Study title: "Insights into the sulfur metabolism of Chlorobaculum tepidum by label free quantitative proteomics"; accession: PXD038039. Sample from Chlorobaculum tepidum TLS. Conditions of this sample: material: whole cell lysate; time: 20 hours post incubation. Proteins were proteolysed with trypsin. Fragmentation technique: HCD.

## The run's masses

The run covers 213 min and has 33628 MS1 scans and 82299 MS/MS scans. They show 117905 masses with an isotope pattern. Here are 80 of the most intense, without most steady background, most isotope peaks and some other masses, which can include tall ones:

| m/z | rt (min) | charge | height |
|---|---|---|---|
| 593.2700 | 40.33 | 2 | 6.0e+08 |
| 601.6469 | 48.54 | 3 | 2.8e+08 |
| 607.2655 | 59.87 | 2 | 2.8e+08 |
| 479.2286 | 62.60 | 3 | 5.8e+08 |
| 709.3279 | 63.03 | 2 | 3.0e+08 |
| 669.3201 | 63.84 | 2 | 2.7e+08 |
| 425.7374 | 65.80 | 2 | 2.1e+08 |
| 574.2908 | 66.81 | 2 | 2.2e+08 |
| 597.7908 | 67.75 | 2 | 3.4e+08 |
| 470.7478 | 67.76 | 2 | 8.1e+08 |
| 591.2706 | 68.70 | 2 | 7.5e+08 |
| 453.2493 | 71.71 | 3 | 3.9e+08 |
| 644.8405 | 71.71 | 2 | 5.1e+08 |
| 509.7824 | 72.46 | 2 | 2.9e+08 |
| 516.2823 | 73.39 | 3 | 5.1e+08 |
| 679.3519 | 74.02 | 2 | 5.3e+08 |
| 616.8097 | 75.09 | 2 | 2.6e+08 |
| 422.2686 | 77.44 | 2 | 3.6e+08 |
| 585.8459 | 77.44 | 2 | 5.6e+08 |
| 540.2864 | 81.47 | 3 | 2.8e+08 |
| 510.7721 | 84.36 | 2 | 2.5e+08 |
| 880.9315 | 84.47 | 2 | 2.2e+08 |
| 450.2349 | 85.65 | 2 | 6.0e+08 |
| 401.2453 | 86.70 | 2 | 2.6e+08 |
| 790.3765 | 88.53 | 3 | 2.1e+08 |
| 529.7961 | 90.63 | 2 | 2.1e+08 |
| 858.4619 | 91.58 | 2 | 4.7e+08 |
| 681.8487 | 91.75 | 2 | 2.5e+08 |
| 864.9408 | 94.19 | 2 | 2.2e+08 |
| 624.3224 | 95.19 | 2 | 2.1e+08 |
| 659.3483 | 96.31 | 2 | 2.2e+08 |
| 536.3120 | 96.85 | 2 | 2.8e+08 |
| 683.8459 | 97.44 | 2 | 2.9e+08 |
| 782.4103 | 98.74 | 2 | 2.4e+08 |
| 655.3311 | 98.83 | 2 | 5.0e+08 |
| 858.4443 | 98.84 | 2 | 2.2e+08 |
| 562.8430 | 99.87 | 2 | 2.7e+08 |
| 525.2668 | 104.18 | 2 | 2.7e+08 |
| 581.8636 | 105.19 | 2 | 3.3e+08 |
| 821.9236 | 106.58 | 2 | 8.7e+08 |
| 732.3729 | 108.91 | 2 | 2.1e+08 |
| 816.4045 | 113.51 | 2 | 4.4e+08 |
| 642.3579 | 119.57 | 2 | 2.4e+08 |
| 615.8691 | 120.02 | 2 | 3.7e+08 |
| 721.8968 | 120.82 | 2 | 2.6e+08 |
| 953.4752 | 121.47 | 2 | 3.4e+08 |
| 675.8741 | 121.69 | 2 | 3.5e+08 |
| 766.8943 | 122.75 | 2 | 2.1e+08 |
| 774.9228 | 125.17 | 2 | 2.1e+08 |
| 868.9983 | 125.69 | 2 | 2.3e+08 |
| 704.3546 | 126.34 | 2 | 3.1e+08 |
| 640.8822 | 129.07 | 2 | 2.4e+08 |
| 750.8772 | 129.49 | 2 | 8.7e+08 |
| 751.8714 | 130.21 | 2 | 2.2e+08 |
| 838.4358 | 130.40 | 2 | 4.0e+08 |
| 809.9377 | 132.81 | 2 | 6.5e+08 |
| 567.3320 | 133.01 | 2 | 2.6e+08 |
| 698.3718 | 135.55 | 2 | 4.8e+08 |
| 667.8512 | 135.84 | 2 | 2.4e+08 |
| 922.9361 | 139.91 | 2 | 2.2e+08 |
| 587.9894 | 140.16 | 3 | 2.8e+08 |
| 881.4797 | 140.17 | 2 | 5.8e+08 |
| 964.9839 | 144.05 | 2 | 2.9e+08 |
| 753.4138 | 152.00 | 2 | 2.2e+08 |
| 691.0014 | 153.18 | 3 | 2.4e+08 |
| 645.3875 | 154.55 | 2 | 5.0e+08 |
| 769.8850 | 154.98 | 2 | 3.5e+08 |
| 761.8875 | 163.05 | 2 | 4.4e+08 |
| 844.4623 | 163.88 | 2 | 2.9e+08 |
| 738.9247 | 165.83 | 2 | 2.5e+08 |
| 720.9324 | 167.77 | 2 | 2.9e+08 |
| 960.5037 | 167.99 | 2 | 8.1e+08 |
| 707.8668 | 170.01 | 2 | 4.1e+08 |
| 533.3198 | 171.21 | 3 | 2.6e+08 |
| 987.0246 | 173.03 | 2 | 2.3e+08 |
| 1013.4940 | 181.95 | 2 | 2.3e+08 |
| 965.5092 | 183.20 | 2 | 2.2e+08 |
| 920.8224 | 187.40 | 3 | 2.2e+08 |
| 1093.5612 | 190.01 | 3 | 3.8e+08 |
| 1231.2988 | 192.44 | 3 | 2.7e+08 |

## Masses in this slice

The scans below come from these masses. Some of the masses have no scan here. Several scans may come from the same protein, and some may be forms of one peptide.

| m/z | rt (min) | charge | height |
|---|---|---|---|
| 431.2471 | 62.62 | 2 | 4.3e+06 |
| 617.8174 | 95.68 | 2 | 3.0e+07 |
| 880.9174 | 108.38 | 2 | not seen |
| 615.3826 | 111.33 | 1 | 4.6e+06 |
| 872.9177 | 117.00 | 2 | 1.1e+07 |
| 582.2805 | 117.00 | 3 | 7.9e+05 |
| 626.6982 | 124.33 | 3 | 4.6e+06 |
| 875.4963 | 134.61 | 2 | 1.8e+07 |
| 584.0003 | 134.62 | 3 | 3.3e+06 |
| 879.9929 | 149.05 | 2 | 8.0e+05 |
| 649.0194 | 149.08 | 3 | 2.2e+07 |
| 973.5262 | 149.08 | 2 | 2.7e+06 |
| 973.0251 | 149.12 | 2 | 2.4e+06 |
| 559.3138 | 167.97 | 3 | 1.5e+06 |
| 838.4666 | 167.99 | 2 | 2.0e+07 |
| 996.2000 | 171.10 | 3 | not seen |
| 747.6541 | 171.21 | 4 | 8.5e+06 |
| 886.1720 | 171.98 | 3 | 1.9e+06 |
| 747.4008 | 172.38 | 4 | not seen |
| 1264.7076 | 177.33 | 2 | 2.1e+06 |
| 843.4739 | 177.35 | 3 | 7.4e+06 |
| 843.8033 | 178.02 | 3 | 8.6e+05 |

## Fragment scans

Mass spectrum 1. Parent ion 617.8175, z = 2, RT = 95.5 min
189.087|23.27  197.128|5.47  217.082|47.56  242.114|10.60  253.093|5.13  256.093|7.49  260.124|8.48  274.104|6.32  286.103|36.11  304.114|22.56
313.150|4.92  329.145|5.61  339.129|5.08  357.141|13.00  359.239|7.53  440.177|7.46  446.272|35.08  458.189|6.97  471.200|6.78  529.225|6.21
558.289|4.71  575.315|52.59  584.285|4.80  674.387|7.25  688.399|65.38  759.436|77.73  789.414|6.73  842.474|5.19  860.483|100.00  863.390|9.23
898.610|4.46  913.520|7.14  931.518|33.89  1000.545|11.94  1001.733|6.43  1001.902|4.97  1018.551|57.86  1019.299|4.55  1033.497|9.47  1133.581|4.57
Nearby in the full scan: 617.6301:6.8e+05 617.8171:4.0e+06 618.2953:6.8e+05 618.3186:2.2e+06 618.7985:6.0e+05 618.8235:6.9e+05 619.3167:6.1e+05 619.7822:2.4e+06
Ranked matches:
* TDSATALESALR (confidence 0.99)
What each peak is: 189.087 a2, 217.082 b2, 242.114 int(SAT-H2O), 256.093 int(DSA-H2O), 260.124 int(SAT), 274.104 int(DSA), 286.103 b3-H2O, 304.114 b3, 357.141 b4-H2O, 359.239 y3, 446.272 y4, 458.189 b5-H2O, 529.225 b6-H2O, 558.289 y5-NH3, 575.315 y5, 688.399 y6, 759.436 y7, 842.474 y8-H2O, 860.483 y8, 931.518 y9, 1000.545 y10-H2O, 1018.551 y10, 1133.581 y11

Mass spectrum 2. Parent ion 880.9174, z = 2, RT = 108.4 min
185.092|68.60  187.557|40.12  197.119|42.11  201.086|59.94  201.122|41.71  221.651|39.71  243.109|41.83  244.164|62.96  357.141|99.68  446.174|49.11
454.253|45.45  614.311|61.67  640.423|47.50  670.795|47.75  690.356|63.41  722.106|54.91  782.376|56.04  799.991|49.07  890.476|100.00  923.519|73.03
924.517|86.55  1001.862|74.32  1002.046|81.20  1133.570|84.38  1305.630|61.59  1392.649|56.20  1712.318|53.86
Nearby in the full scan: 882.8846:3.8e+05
Ranked matches:
* AAEPSGDGWTVNQW[+15.9949]VK (confidence 0.35)
What each peak is: 357.141 int(PSGD), 690.356 y5, 890.476 y7, 1133.570 y9, 1305.630 y11, 1392.649 y12

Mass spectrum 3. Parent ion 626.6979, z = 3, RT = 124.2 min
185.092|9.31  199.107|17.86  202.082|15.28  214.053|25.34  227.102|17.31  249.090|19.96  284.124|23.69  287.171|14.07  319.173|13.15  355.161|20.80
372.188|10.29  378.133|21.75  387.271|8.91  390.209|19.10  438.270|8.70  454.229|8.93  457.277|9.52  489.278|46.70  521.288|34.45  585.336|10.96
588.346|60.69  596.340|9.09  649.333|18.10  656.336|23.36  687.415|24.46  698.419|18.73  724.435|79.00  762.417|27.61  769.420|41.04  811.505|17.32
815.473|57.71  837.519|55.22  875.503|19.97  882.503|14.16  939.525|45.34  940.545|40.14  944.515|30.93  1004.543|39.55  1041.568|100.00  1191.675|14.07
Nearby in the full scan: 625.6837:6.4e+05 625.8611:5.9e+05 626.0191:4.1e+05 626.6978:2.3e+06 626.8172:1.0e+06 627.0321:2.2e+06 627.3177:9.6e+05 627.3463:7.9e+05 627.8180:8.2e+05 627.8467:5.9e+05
Ranked matches:
* KSAAGPLVIPEGAVVVAGSR (confidence 0.99)
What each peak is: 199.107 b2-NH3, 227.102 int(PE), 284.124 int(PEG), 287.171 b3, 319.173 y3, 355.161 int(PEGA), 390.209 y4, 454.229 int(PEGAV), 489.278 y5, 521.288 y11^2, 588.346 y6, 596.340 b13^2, 687.415 y7, 724.435 b8, 815.473 y9, 837.519 b9, 875.503 y19^2, 944.515 y10, 1041.568 y11, 1191.675 b13
Another precursor seems to contribute: TM[+15.9949]ELLM[+15.9949]DLVR/2 at m/z 626.82, with 249.090 b2, 378.133 b3, 387.271 y3, 649.333 y5, 762.417 y6, 1004.543 y8

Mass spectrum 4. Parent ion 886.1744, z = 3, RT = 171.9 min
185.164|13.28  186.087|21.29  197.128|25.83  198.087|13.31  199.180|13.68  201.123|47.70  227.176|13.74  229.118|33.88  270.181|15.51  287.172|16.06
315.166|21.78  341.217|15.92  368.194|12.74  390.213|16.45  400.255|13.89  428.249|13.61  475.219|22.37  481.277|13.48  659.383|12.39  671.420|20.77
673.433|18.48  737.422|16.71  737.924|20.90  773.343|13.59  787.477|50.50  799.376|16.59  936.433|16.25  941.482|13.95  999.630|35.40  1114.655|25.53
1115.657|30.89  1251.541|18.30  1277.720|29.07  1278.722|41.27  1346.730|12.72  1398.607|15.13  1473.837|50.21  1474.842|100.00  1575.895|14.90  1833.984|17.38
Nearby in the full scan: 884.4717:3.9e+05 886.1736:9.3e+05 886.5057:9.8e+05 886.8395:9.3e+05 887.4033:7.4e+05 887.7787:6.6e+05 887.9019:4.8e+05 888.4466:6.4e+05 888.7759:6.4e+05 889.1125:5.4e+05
Ranked matches:
* AVIGTGVILNGSTPVYDLVNGTVLRK (confidence 0.90)
What each peak is: 270.181 int(VIG), 315.166 int(GTGV), 341.217 b4, 475.219 int(PVYD), 481.277 b6-H2O, 673.433 y6, 737.422 y13^2, 737.924 y13^2 iso1, 787.477 y7, 999.630 y9, 1114.655 y10, 1115.657 y10 iso1, 1277.720 y11, 1278.722 y11 iso1, 1473.837 y13

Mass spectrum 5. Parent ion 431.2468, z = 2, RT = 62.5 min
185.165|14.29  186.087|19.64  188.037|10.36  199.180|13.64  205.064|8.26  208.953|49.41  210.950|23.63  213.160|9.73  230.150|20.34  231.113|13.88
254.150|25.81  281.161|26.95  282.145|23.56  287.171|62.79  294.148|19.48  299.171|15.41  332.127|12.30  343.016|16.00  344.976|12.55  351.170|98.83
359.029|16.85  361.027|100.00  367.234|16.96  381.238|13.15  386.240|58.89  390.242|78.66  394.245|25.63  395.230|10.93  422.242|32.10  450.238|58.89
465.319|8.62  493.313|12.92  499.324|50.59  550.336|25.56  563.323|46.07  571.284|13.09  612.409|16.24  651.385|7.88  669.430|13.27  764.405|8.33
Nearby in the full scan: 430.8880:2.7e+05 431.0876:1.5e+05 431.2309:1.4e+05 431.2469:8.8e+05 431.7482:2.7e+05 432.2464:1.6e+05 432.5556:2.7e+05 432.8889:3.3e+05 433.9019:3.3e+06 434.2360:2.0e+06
Ranked matches:
* QGILVGM[+15.9949]K (confidence 0.99)
What each peak is: 186.087 b2, 230.150 y2-CH4SO, 281.161 b3-H2O, 282.145 b3-NH3, 287.171 y3-CH4SO, 294.148 y2, 299.171 b3, 351.170 y3, 386.240 y4-CH4SO, 394.245 b4-H2O, 395.230 b4-NH3, 422.242 prec-H2O^2, 450.238 y4, 493.313 b5-H2O, 499.324 y5-CH4SO, 550.336 b6-H2O, 563.323 y5, 612.409 y6-CH4SO, 651.385 b7-CH4SO, 669.430 y7-CH4SO

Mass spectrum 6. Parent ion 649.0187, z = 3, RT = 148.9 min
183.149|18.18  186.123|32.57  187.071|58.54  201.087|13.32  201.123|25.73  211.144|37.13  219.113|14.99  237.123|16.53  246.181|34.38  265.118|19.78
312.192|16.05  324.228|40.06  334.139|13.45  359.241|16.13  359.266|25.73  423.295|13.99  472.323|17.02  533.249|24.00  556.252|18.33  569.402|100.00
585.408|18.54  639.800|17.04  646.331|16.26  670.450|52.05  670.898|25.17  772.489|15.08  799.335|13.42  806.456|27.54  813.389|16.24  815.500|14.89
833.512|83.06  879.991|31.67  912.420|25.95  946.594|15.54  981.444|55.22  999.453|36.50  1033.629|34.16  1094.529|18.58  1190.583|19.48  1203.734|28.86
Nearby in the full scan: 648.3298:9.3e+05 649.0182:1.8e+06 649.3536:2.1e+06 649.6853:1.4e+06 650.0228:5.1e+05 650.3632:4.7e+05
Ranked matches:
* GEFAAEHGLSIYTPLIVK (confidence 0.99)
What each peak is: 183.149 int(PL-CO), 187.071 b2, 201.087 int(AE), 201.123 int(LS), 211.144 int(PL), 219.113 int(FA), 237.123 int(YT-CO), 246.181 y2, 265.118 int(YT), 312.192 int(TPL), 324.228 int(PLI), 334.139 b3, 359.266 y3, 423.295 int(PLIV), 569.402 y5, 670.450 y6, 670.898 y12^2, 799.335 b8, 806.456 y15^2, 815.500 y7-H2O, 833.512 y7, 879.991 y16^2, 912.420 b9, 946.594 y8, 981.444 b10-H2O, 999.453 b10, 1033.629 y9, 1094.529 b11-H2O, 1203.734 y11

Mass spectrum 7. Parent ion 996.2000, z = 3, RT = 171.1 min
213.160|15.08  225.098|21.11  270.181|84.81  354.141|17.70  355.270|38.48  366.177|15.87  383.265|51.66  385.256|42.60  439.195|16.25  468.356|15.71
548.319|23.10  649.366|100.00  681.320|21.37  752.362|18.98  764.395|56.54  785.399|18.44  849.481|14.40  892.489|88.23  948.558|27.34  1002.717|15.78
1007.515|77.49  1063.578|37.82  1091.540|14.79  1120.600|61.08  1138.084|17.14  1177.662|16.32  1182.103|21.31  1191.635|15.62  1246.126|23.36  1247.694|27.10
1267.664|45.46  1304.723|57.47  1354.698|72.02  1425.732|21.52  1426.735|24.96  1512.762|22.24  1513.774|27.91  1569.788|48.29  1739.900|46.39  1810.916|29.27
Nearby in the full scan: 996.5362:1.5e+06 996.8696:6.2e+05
Ranked matches:
* LGVLIESHVDLAGLGSASFIDKDTYPLR (confidence 0.99)
What each peak is: 213.160 int(VL), 225.098 int(SH), 270.181 b3, 354.141 int(ESH), 355.270 a4, 383.265 b4, 385.256 y3, 439.195 int(SHVD), 548.319 y4, 649.366 y5, 764.395 y6, 785.399 y14^2, 849.481 b8, 892.489 y7, 948.558 b9, 1007.515 y8, 1063.578 b10, 1120.600 y9, 1138.084 y21^2, 1246.126 y23^2, 1247.694 b12, 1267.664 y10, 1304.723 b13, 1354.698 y11, 1425.732 y12, 1426.735 y12 iso1, 1512.762 y13, 1513.774 y13 iso1, 1569.788 y14, 1739.900 y16

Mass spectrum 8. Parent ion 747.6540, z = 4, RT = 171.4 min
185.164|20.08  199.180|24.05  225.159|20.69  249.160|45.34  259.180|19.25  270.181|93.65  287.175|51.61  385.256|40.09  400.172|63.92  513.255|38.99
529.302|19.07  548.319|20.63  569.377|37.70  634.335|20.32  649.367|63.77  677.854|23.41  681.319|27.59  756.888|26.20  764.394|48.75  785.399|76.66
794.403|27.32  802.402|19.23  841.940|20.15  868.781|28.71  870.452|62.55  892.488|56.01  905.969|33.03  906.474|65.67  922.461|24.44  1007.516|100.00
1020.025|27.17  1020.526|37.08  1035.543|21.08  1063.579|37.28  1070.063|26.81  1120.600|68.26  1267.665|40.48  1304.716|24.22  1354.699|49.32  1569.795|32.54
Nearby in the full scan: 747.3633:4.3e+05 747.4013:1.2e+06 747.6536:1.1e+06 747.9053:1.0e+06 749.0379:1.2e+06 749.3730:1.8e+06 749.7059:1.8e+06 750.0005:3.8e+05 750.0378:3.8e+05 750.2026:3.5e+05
Ranked matches:
* LGVLIESHVDLAGLGSASFIDKDTYPLR at M+1 (confidence 0.99)
What each peak is: 270.181 b3, 385.256 y3, 548.319 y4, 634.335 y10^2, 649.367 y5, 677.854 y11^2, 756.888 y13^2, 764.394 y6, 785.399 y14^2, 841.940 y15^2, 868.781 y24^3, 870.452 y16^2, 892.488 y7, 905.969 y17^2, 906.474 y25^3, 1007.516 y8, 1020.025 y19^2, 1020.526 y19^2 iso1, 1063.579 b10, 1120.600 y9, 1267.665 y10, 1304.716 b13, 1354.699 y11, 1569.795 y14

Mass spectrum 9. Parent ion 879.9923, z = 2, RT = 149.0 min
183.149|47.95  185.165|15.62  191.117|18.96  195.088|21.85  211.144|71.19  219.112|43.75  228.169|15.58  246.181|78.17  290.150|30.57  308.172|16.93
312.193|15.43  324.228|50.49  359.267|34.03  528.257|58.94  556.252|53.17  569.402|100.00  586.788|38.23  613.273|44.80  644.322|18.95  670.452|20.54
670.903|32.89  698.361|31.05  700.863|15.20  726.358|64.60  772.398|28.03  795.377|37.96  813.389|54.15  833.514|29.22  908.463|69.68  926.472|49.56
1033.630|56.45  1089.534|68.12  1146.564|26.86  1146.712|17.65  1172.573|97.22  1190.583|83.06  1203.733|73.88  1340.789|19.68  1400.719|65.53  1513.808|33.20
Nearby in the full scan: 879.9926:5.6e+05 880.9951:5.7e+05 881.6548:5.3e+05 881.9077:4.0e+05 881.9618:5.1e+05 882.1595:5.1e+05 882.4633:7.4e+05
Compared with scan 6, this peptide measures about 186.06 Da lighter. The two peak together, so the shorter may have broken off the longer in the ion source. Recurring here: that scan's y2, y3, y5, y6, y7, y9, y11 and y12^2. Moved by the same mass: that scan's b8 to 613.273 (b6 here), b9 to 726.358 (b7 here), b10 to 813.389 (b8 here).
Ranked matches:
* FAAEHGLSIYTPLIVK (confidence 0.99)
What each peak is: 183.149 int(PL-CO), 191.117 a2, 195.088 int(HG), 211.144 int(PL), 219.112 b2, 228.169 y2-H2O, 246.181 y2, 290.150 b3, 308.172 int(HGL), 312.193 int(TPL), 324.228 int(PLI), 359.267 y3, 528.257 a5, 556.252 b5, 569.402 y5, 586.788 b11-H2O^2, 613.273 b6, 644.322 b12^2, 670.452 y6, 670.903 y12^2, 698.361 a7, 700.863 b13^2, 726.358 b7, 795.377 b8-H2O, 813.389 b8, 833.514 y7, 908.463 b9-H2O, 926.472 b9, 1033.630 y9, 1089.534 b10, 1146.712 y10, 1172.573 b11-H2O, 1190.583 b11, 1203.733 y11, 1340.789 y12, 1400.719 b13, 1513.808 b14

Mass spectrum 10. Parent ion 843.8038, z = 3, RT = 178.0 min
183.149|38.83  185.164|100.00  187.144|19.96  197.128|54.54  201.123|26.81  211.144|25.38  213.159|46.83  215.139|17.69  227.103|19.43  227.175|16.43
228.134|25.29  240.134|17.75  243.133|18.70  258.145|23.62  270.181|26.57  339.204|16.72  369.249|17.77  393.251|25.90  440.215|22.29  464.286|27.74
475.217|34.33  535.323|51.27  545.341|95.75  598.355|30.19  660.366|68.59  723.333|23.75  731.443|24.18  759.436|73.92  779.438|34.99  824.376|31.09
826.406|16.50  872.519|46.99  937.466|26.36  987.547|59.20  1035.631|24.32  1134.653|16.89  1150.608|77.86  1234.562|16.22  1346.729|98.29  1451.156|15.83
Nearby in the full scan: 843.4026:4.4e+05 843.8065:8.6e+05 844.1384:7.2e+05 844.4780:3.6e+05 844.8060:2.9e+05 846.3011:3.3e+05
Against scan 4, the neutral mass is about 127.11 Da lighter. Moved by the same mass: that scan's y7 to 660.366 (y6 here), y9 to 872.519 (y8 here), y10 to 987.547 (y9 here), y11 to 1150.608 (y10 here), y13 to 1346.729 (y12 here).
Ranked matches:
* AVIGTGVILNGSTPVYDLVN[+0.9840]GTVLR (confidence 0.90)
What each peak is: 240.134 int(TGV-H2O), 258.145 int(TGV), 270.181 int(VIG), 475.217 int(PVYD), 545.341 y5, 598.355 b7, 660.366 y6, 759.436 y7, 872.519 y8, 987.547 y9, 1150.608 y10, 1346.729 y12

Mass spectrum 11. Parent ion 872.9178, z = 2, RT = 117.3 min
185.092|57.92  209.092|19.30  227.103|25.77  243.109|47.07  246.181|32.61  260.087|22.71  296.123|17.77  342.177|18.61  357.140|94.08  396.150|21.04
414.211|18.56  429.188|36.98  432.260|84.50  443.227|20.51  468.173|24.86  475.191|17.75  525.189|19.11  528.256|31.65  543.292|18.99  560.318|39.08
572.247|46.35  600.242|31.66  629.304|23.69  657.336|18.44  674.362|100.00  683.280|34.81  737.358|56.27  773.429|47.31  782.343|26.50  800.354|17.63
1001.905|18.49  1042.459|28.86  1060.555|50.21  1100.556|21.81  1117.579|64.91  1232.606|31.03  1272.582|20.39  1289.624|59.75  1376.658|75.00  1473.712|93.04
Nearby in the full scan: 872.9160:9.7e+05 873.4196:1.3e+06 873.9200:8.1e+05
Ranked matches:
* AAEPSGDGWTVNQWVK (confidence 0.99)
What each peak is: 185.092 int(PS), 209.092 int(EP-H2O), 227.103 int(EP), 243.109 int(NQ), 246.181 y2, 260.087 int(SGD), 342.177 int(VNQ), 357.140 int(PSGD), 414.211 int(QWV), 429.188 int(NQW), 432.260 y3, 443.227 int(TVNQ), 528.256 int(VNQW), 543.292 y4-NH3, 560.318 y4, 600.242 int(PSGDGW), 657.336 y5-NH3, 674.362 y5, 737.358 y13^2, 773.429 y6, 1060.555 y8, 1100.556 y9-NH3, 1117.579 y9, 1232.606 y10, 1289.624 y11, 1376.658 y12, 1473.712 y13

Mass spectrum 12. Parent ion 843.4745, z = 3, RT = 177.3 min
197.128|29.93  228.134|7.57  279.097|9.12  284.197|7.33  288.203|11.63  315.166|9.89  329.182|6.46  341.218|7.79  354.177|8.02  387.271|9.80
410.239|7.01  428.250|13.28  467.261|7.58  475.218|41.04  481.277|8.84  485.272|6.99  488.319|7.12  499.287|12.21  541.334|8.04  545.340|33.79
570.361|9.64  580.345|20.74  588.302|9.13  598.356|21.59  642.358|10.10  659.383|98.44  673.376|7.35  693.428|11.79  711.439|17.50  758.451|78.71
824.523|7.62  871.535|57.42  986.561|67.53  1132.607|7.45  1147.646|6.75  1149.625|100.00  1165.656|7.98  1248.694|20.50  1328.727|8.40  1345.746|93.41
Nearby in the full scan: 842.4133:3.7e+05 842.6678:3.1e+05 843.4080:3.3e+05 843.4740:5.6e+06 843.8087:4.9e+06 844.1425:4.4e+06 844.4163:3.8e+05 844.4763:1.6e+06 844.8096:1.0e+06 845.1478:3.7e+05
Against scan 10, this peptide measures about 0.99 Da lighter. Shared peaks include scan 10's b7 and y5. Moved by the same mass: that scan's y6 to 659.383, y7 to 758.451, y8 to 871.535, y9 to 986.561, y10 to 1149.625.
Ranked matches:
* AVIGTGVILNGSTPVYDLVNGTVLR (confidence 0.99)
What each peak is: 197.128 int(PV), 228.134 int(LN), 279.097 int(YD), 284.197 b3, 288.203 y2, 315.166 int(GTGV), 329.182 int(IGTG), 341.218 b4, 387.271 y3, 475.218 int(PVYD), 481.277 b6-H2O, 485.272 y9-NH3^2, 488.319 y4, 499.287 b6, 545.340 y5, 570.361 a7, 580.345 b7-H2O, 588.302 int(PVYDL), 598.356 b7, 642.358 y6-NH3, 659.383 y6, 673.376 y12^2, 693.428 b8-H2O, 711.439 b8, 758.451 y7, 824.523 b9, 871.535 y8, 986.561 y9, 1132.607 y10-NH3, 1149.625 y10, 1165.656 b13-H2O, 1248.694 y11, 1328.727 y12-NH3, 1345.746 y12

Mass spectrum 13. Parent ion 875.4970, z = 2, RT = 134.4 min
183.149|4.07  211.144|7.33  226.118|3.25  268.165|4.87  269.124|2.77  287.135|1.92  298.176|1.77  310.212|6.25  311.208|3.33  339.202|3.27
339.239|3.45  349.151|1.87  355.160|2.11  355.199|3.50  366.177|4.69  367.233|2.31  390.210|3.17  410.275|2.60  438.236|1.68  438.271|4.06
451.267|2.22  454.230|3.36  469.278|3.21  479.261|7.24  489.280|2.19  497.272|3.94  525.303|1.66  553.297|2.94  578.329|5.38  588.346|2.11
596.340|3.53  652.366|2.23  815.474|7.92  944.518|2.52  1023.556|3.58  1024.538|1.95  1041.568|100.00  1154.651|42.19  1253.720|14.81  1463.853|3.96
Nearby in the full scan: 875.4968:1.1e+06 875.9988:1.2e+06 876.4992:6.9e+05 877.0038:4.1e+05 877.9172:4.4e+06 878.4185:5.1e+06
Compared with scan 3, this peptide measures about 128.09 Da lighter. Shared peaks include scan 3's y4, y5, y6, y9, y10 and y11. Moved by the same mass: scan 3's b8 to 596.340 (b7 here).
Ranked matches:
* SAAGPLVIPEGAVVVAGSR (confidence 0.99)
What each peak is: 183.149 int(PL-CO), 211.144 int(PL), 226.118 int(AGP), 268.165 int(GPL), 269.124 b4-H2O, 287.135 b4, 310.212 int(PLV), 339.202 int(AGPL), 355.160 int(PEGA), 366.177 b5-H2O, 367.233 int(GPLV), 390.210 y4, 454.230 int(PEGAV), 469.278 a6, 479.261 b6-H2O, 489.280 y5, 497.272 b6, 553.297 int(PEGAVV), 578.329 b7-H2O, 588.346 y6, 596.340 b7, 815.474 y9, 944.518 y10, 1023.556 y11-H2O, 1024.538 y11-NH3, 1041.568 y11, 1154.651 y12, 1253.720 y13, 1463.853 y15

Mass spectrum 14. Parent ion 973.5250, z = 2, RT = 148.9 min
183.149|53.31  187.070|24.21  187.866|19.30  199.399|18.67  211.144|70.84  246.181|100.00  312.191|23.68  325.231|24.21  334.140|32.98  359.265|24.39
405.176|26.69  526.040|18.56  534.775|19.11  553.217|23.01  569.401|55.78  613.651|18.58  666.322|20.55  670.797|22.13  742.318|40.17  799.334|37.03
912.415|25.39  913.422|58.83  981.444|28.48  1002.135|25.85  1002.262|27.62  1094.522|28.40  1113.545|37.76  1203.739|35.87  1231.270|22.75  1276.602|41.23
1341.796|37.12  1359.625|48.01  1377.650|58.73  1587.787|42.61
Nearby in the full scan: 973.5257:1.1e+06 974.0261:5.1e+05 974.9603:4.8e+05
Ranked matches:
* GEFAAEHGLSIYTPLIVK at M+1 (confidence 0.99)
What each peak is: 187.070 b2, 246.181 y2, 312.191 int(TPL), 334.140 b3, 359.265 y3, 405.176 b4, 569.401 y5, 742.318 b7, 799.334 b8, 912.415 b9, 913.422 b9 iso1, 981.444 b10-H2O, 1094.522 b11-H2O, 1203.739 y11

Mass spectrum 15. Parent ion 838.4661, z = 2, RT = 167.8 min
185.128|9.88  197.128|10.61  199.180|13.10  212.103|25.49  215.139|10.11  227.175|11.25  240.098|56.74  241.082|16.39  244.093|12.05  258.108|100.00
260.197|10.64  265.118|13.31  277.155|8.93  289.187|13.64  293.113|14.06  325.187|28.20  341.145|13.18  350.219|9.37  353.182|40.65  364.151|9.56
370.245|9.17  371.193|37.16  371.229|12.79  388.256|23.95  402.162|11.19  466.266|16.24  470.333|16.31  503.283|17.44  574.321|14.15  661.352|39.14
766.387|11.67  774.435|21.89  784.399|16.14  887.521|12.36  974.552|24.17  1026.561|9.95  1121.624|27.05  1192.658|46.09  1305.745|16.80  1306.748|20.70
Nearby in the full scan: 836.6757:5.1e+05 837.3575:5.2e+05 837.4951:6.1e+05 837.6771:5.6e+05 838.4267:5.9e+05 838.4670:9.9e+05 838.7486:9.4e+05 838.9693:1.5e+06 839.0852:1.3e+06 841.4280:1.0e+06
Ranked matches:
* EQIIAFSLLSADQLK (confidence 0.99)
What each peak is: 185.128 int(IA), 199.180 int(II-CO), 227.175 int(II), 240.098 b2-H2O, 241.082 b2-NH3, 244.093 int(DQ), 258.108 b2, 260.197 y2, 353.182 b3-H2O, 370.245 y3-H2O, 371.193 b3, 371.229 y3-NH3, 388.256 y3, 402.162 int(SADQ), 466.266 b4-H2O, 503.283 y4, 574.321 y5, 661.352 y6, 774.435 y7, 887.521 y8, 974.552 y9, 1121.624 y10, 1192.658 y11, 1305.745 y12, 1306.748 y12 iso1
Another precursor seems to contribute: IVHEGFTPNEAYEYFNTLVAAK/3 at m/z 838.42, with 289.187 y3, 350.219 b3, 784.399 b7, 1026.561 y9

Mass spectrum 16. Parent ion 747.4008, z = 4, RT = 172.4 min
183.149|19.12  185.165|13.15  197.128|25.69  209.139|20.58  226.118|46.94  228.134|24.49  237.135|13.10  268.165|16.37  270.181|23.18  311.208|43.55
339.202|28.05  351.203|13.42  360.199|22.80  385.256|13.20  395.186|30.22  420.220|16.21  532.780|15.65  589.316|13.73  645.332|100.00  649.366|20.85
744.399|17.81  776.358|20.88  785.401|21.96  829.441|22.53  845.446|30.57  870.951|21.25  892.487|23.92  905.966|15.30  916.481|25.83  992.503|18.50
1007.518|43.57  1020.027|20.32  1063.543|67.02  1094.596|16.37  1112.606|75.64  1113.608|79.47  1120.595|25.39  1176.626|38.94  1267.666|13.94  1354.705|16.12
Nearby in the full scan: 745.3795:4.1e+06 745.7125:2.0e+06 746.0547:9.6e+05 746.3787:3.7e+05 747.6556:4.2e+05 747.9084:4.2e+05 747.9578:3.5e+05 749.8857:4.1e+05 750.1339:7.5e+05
Same neutral mass as scan 7, in a different charge state. The peaks in common include scan 7's y3, y5, y7, y8, y9, y10, y11 and y14^2.
Ranked matches:
* LGVLIESHVDLAGLGSASFIDKDTYPLR (confidence 0.90)
What each peak is: 228.134 int(GLG), 270.181 b3, 385.256 y3, 649.366 y5, 785.401 y14^2, 892.487 y7, 905.966 y17^2, 1007.518 y8, 1020.027 y19^2, 1120.595 y9, 1267.666 y10, 1354.705 y11

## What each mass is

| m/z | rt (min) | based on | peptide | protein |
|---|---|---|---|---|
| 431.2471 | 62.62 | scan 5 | QGILVGM[+15.9949]K | dapD |
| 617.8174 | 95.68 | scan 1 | TDSATALESALR | dapD |
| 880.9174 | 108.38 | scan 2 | AAEPSGDGWTVNQW[+15.9949]VK (only a guess) | dapD, if the peptide is right |
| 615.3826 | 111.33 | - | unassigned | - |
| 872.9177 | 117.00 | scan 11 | AAEPSGDGWTVNQWVK | dapD |
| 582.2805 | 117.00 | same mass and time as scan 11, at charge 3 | AAEPSGDGWTVNQWVK | dapD |
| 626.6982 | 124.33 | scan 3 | KSAAGPLVIPEGAVVVAGSR | dapD |
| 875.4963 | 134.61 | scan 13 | SAAGPLVIPEGAVVVAGSR | dapD |
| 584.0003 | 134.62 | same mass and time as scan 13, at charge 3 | SAAGPLVIPEGAVVVAGSR | dapD |
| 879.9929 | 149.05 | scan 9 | FAAEHGLSIYTPLIVK | dapD |
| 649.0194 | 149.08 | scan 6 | GEFAAEHGLSIYTPLIVK | dapD |
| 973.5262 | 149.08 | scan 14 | GEFAAEHGLSIYTPLIVK at M+1 | dapD |
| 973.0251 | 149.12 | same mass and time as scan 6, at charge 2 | GEFAAEHGLSIYTPLIVK | dapD |
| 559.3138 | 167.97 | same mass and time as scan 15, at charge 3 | EQIIAFSLLSADQLK | dapD |
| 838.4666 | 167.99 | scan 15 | EQIIAFSLLSADQLK | dapD |
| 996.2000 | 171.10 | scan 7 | LGVLIESHVDLAGLGSASFIDKDTYPLR | dapD |
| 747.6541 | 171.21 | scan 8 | LGVLIESHVDLAGLGSASFIDKDTYPLR at M+1 | dapD |
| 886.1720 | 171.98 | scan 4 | AVIGTGVILNGSTPVYDLVNGTVLRK | dapD |
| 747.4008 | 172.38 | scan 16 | LGVLIESHVDLAGLGSASFIDKDTYPLR | dapD |
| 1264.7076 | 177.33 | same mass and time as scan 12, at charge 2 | AVIGTGVILNGSTPVYDLVNGTVLR | dapD |
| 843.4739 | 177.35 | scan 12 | AVIGTGVILNGSTPVYDLVNGTVLR | dapD |
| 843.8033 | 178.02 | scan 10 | AVIGTGVILNGSTPVYDLVN[+0.9840]GTVLR | dapD |

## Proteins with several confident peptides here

- Scans 1, 3, 4, 5, 6, 7, 8, 9, 10, 11, 12, 13, 14, 15 and 16: 11 peptides of 2,3,4,5-tetrahydropyridine-2,6-dicarboxylate N-succinyltransferase (dapD, Q8KAA7). These scans cover residues 9-23, 46-97, 204-248, 252-269 and 275-286 of its 286 residues. Scan 2 may belong here too.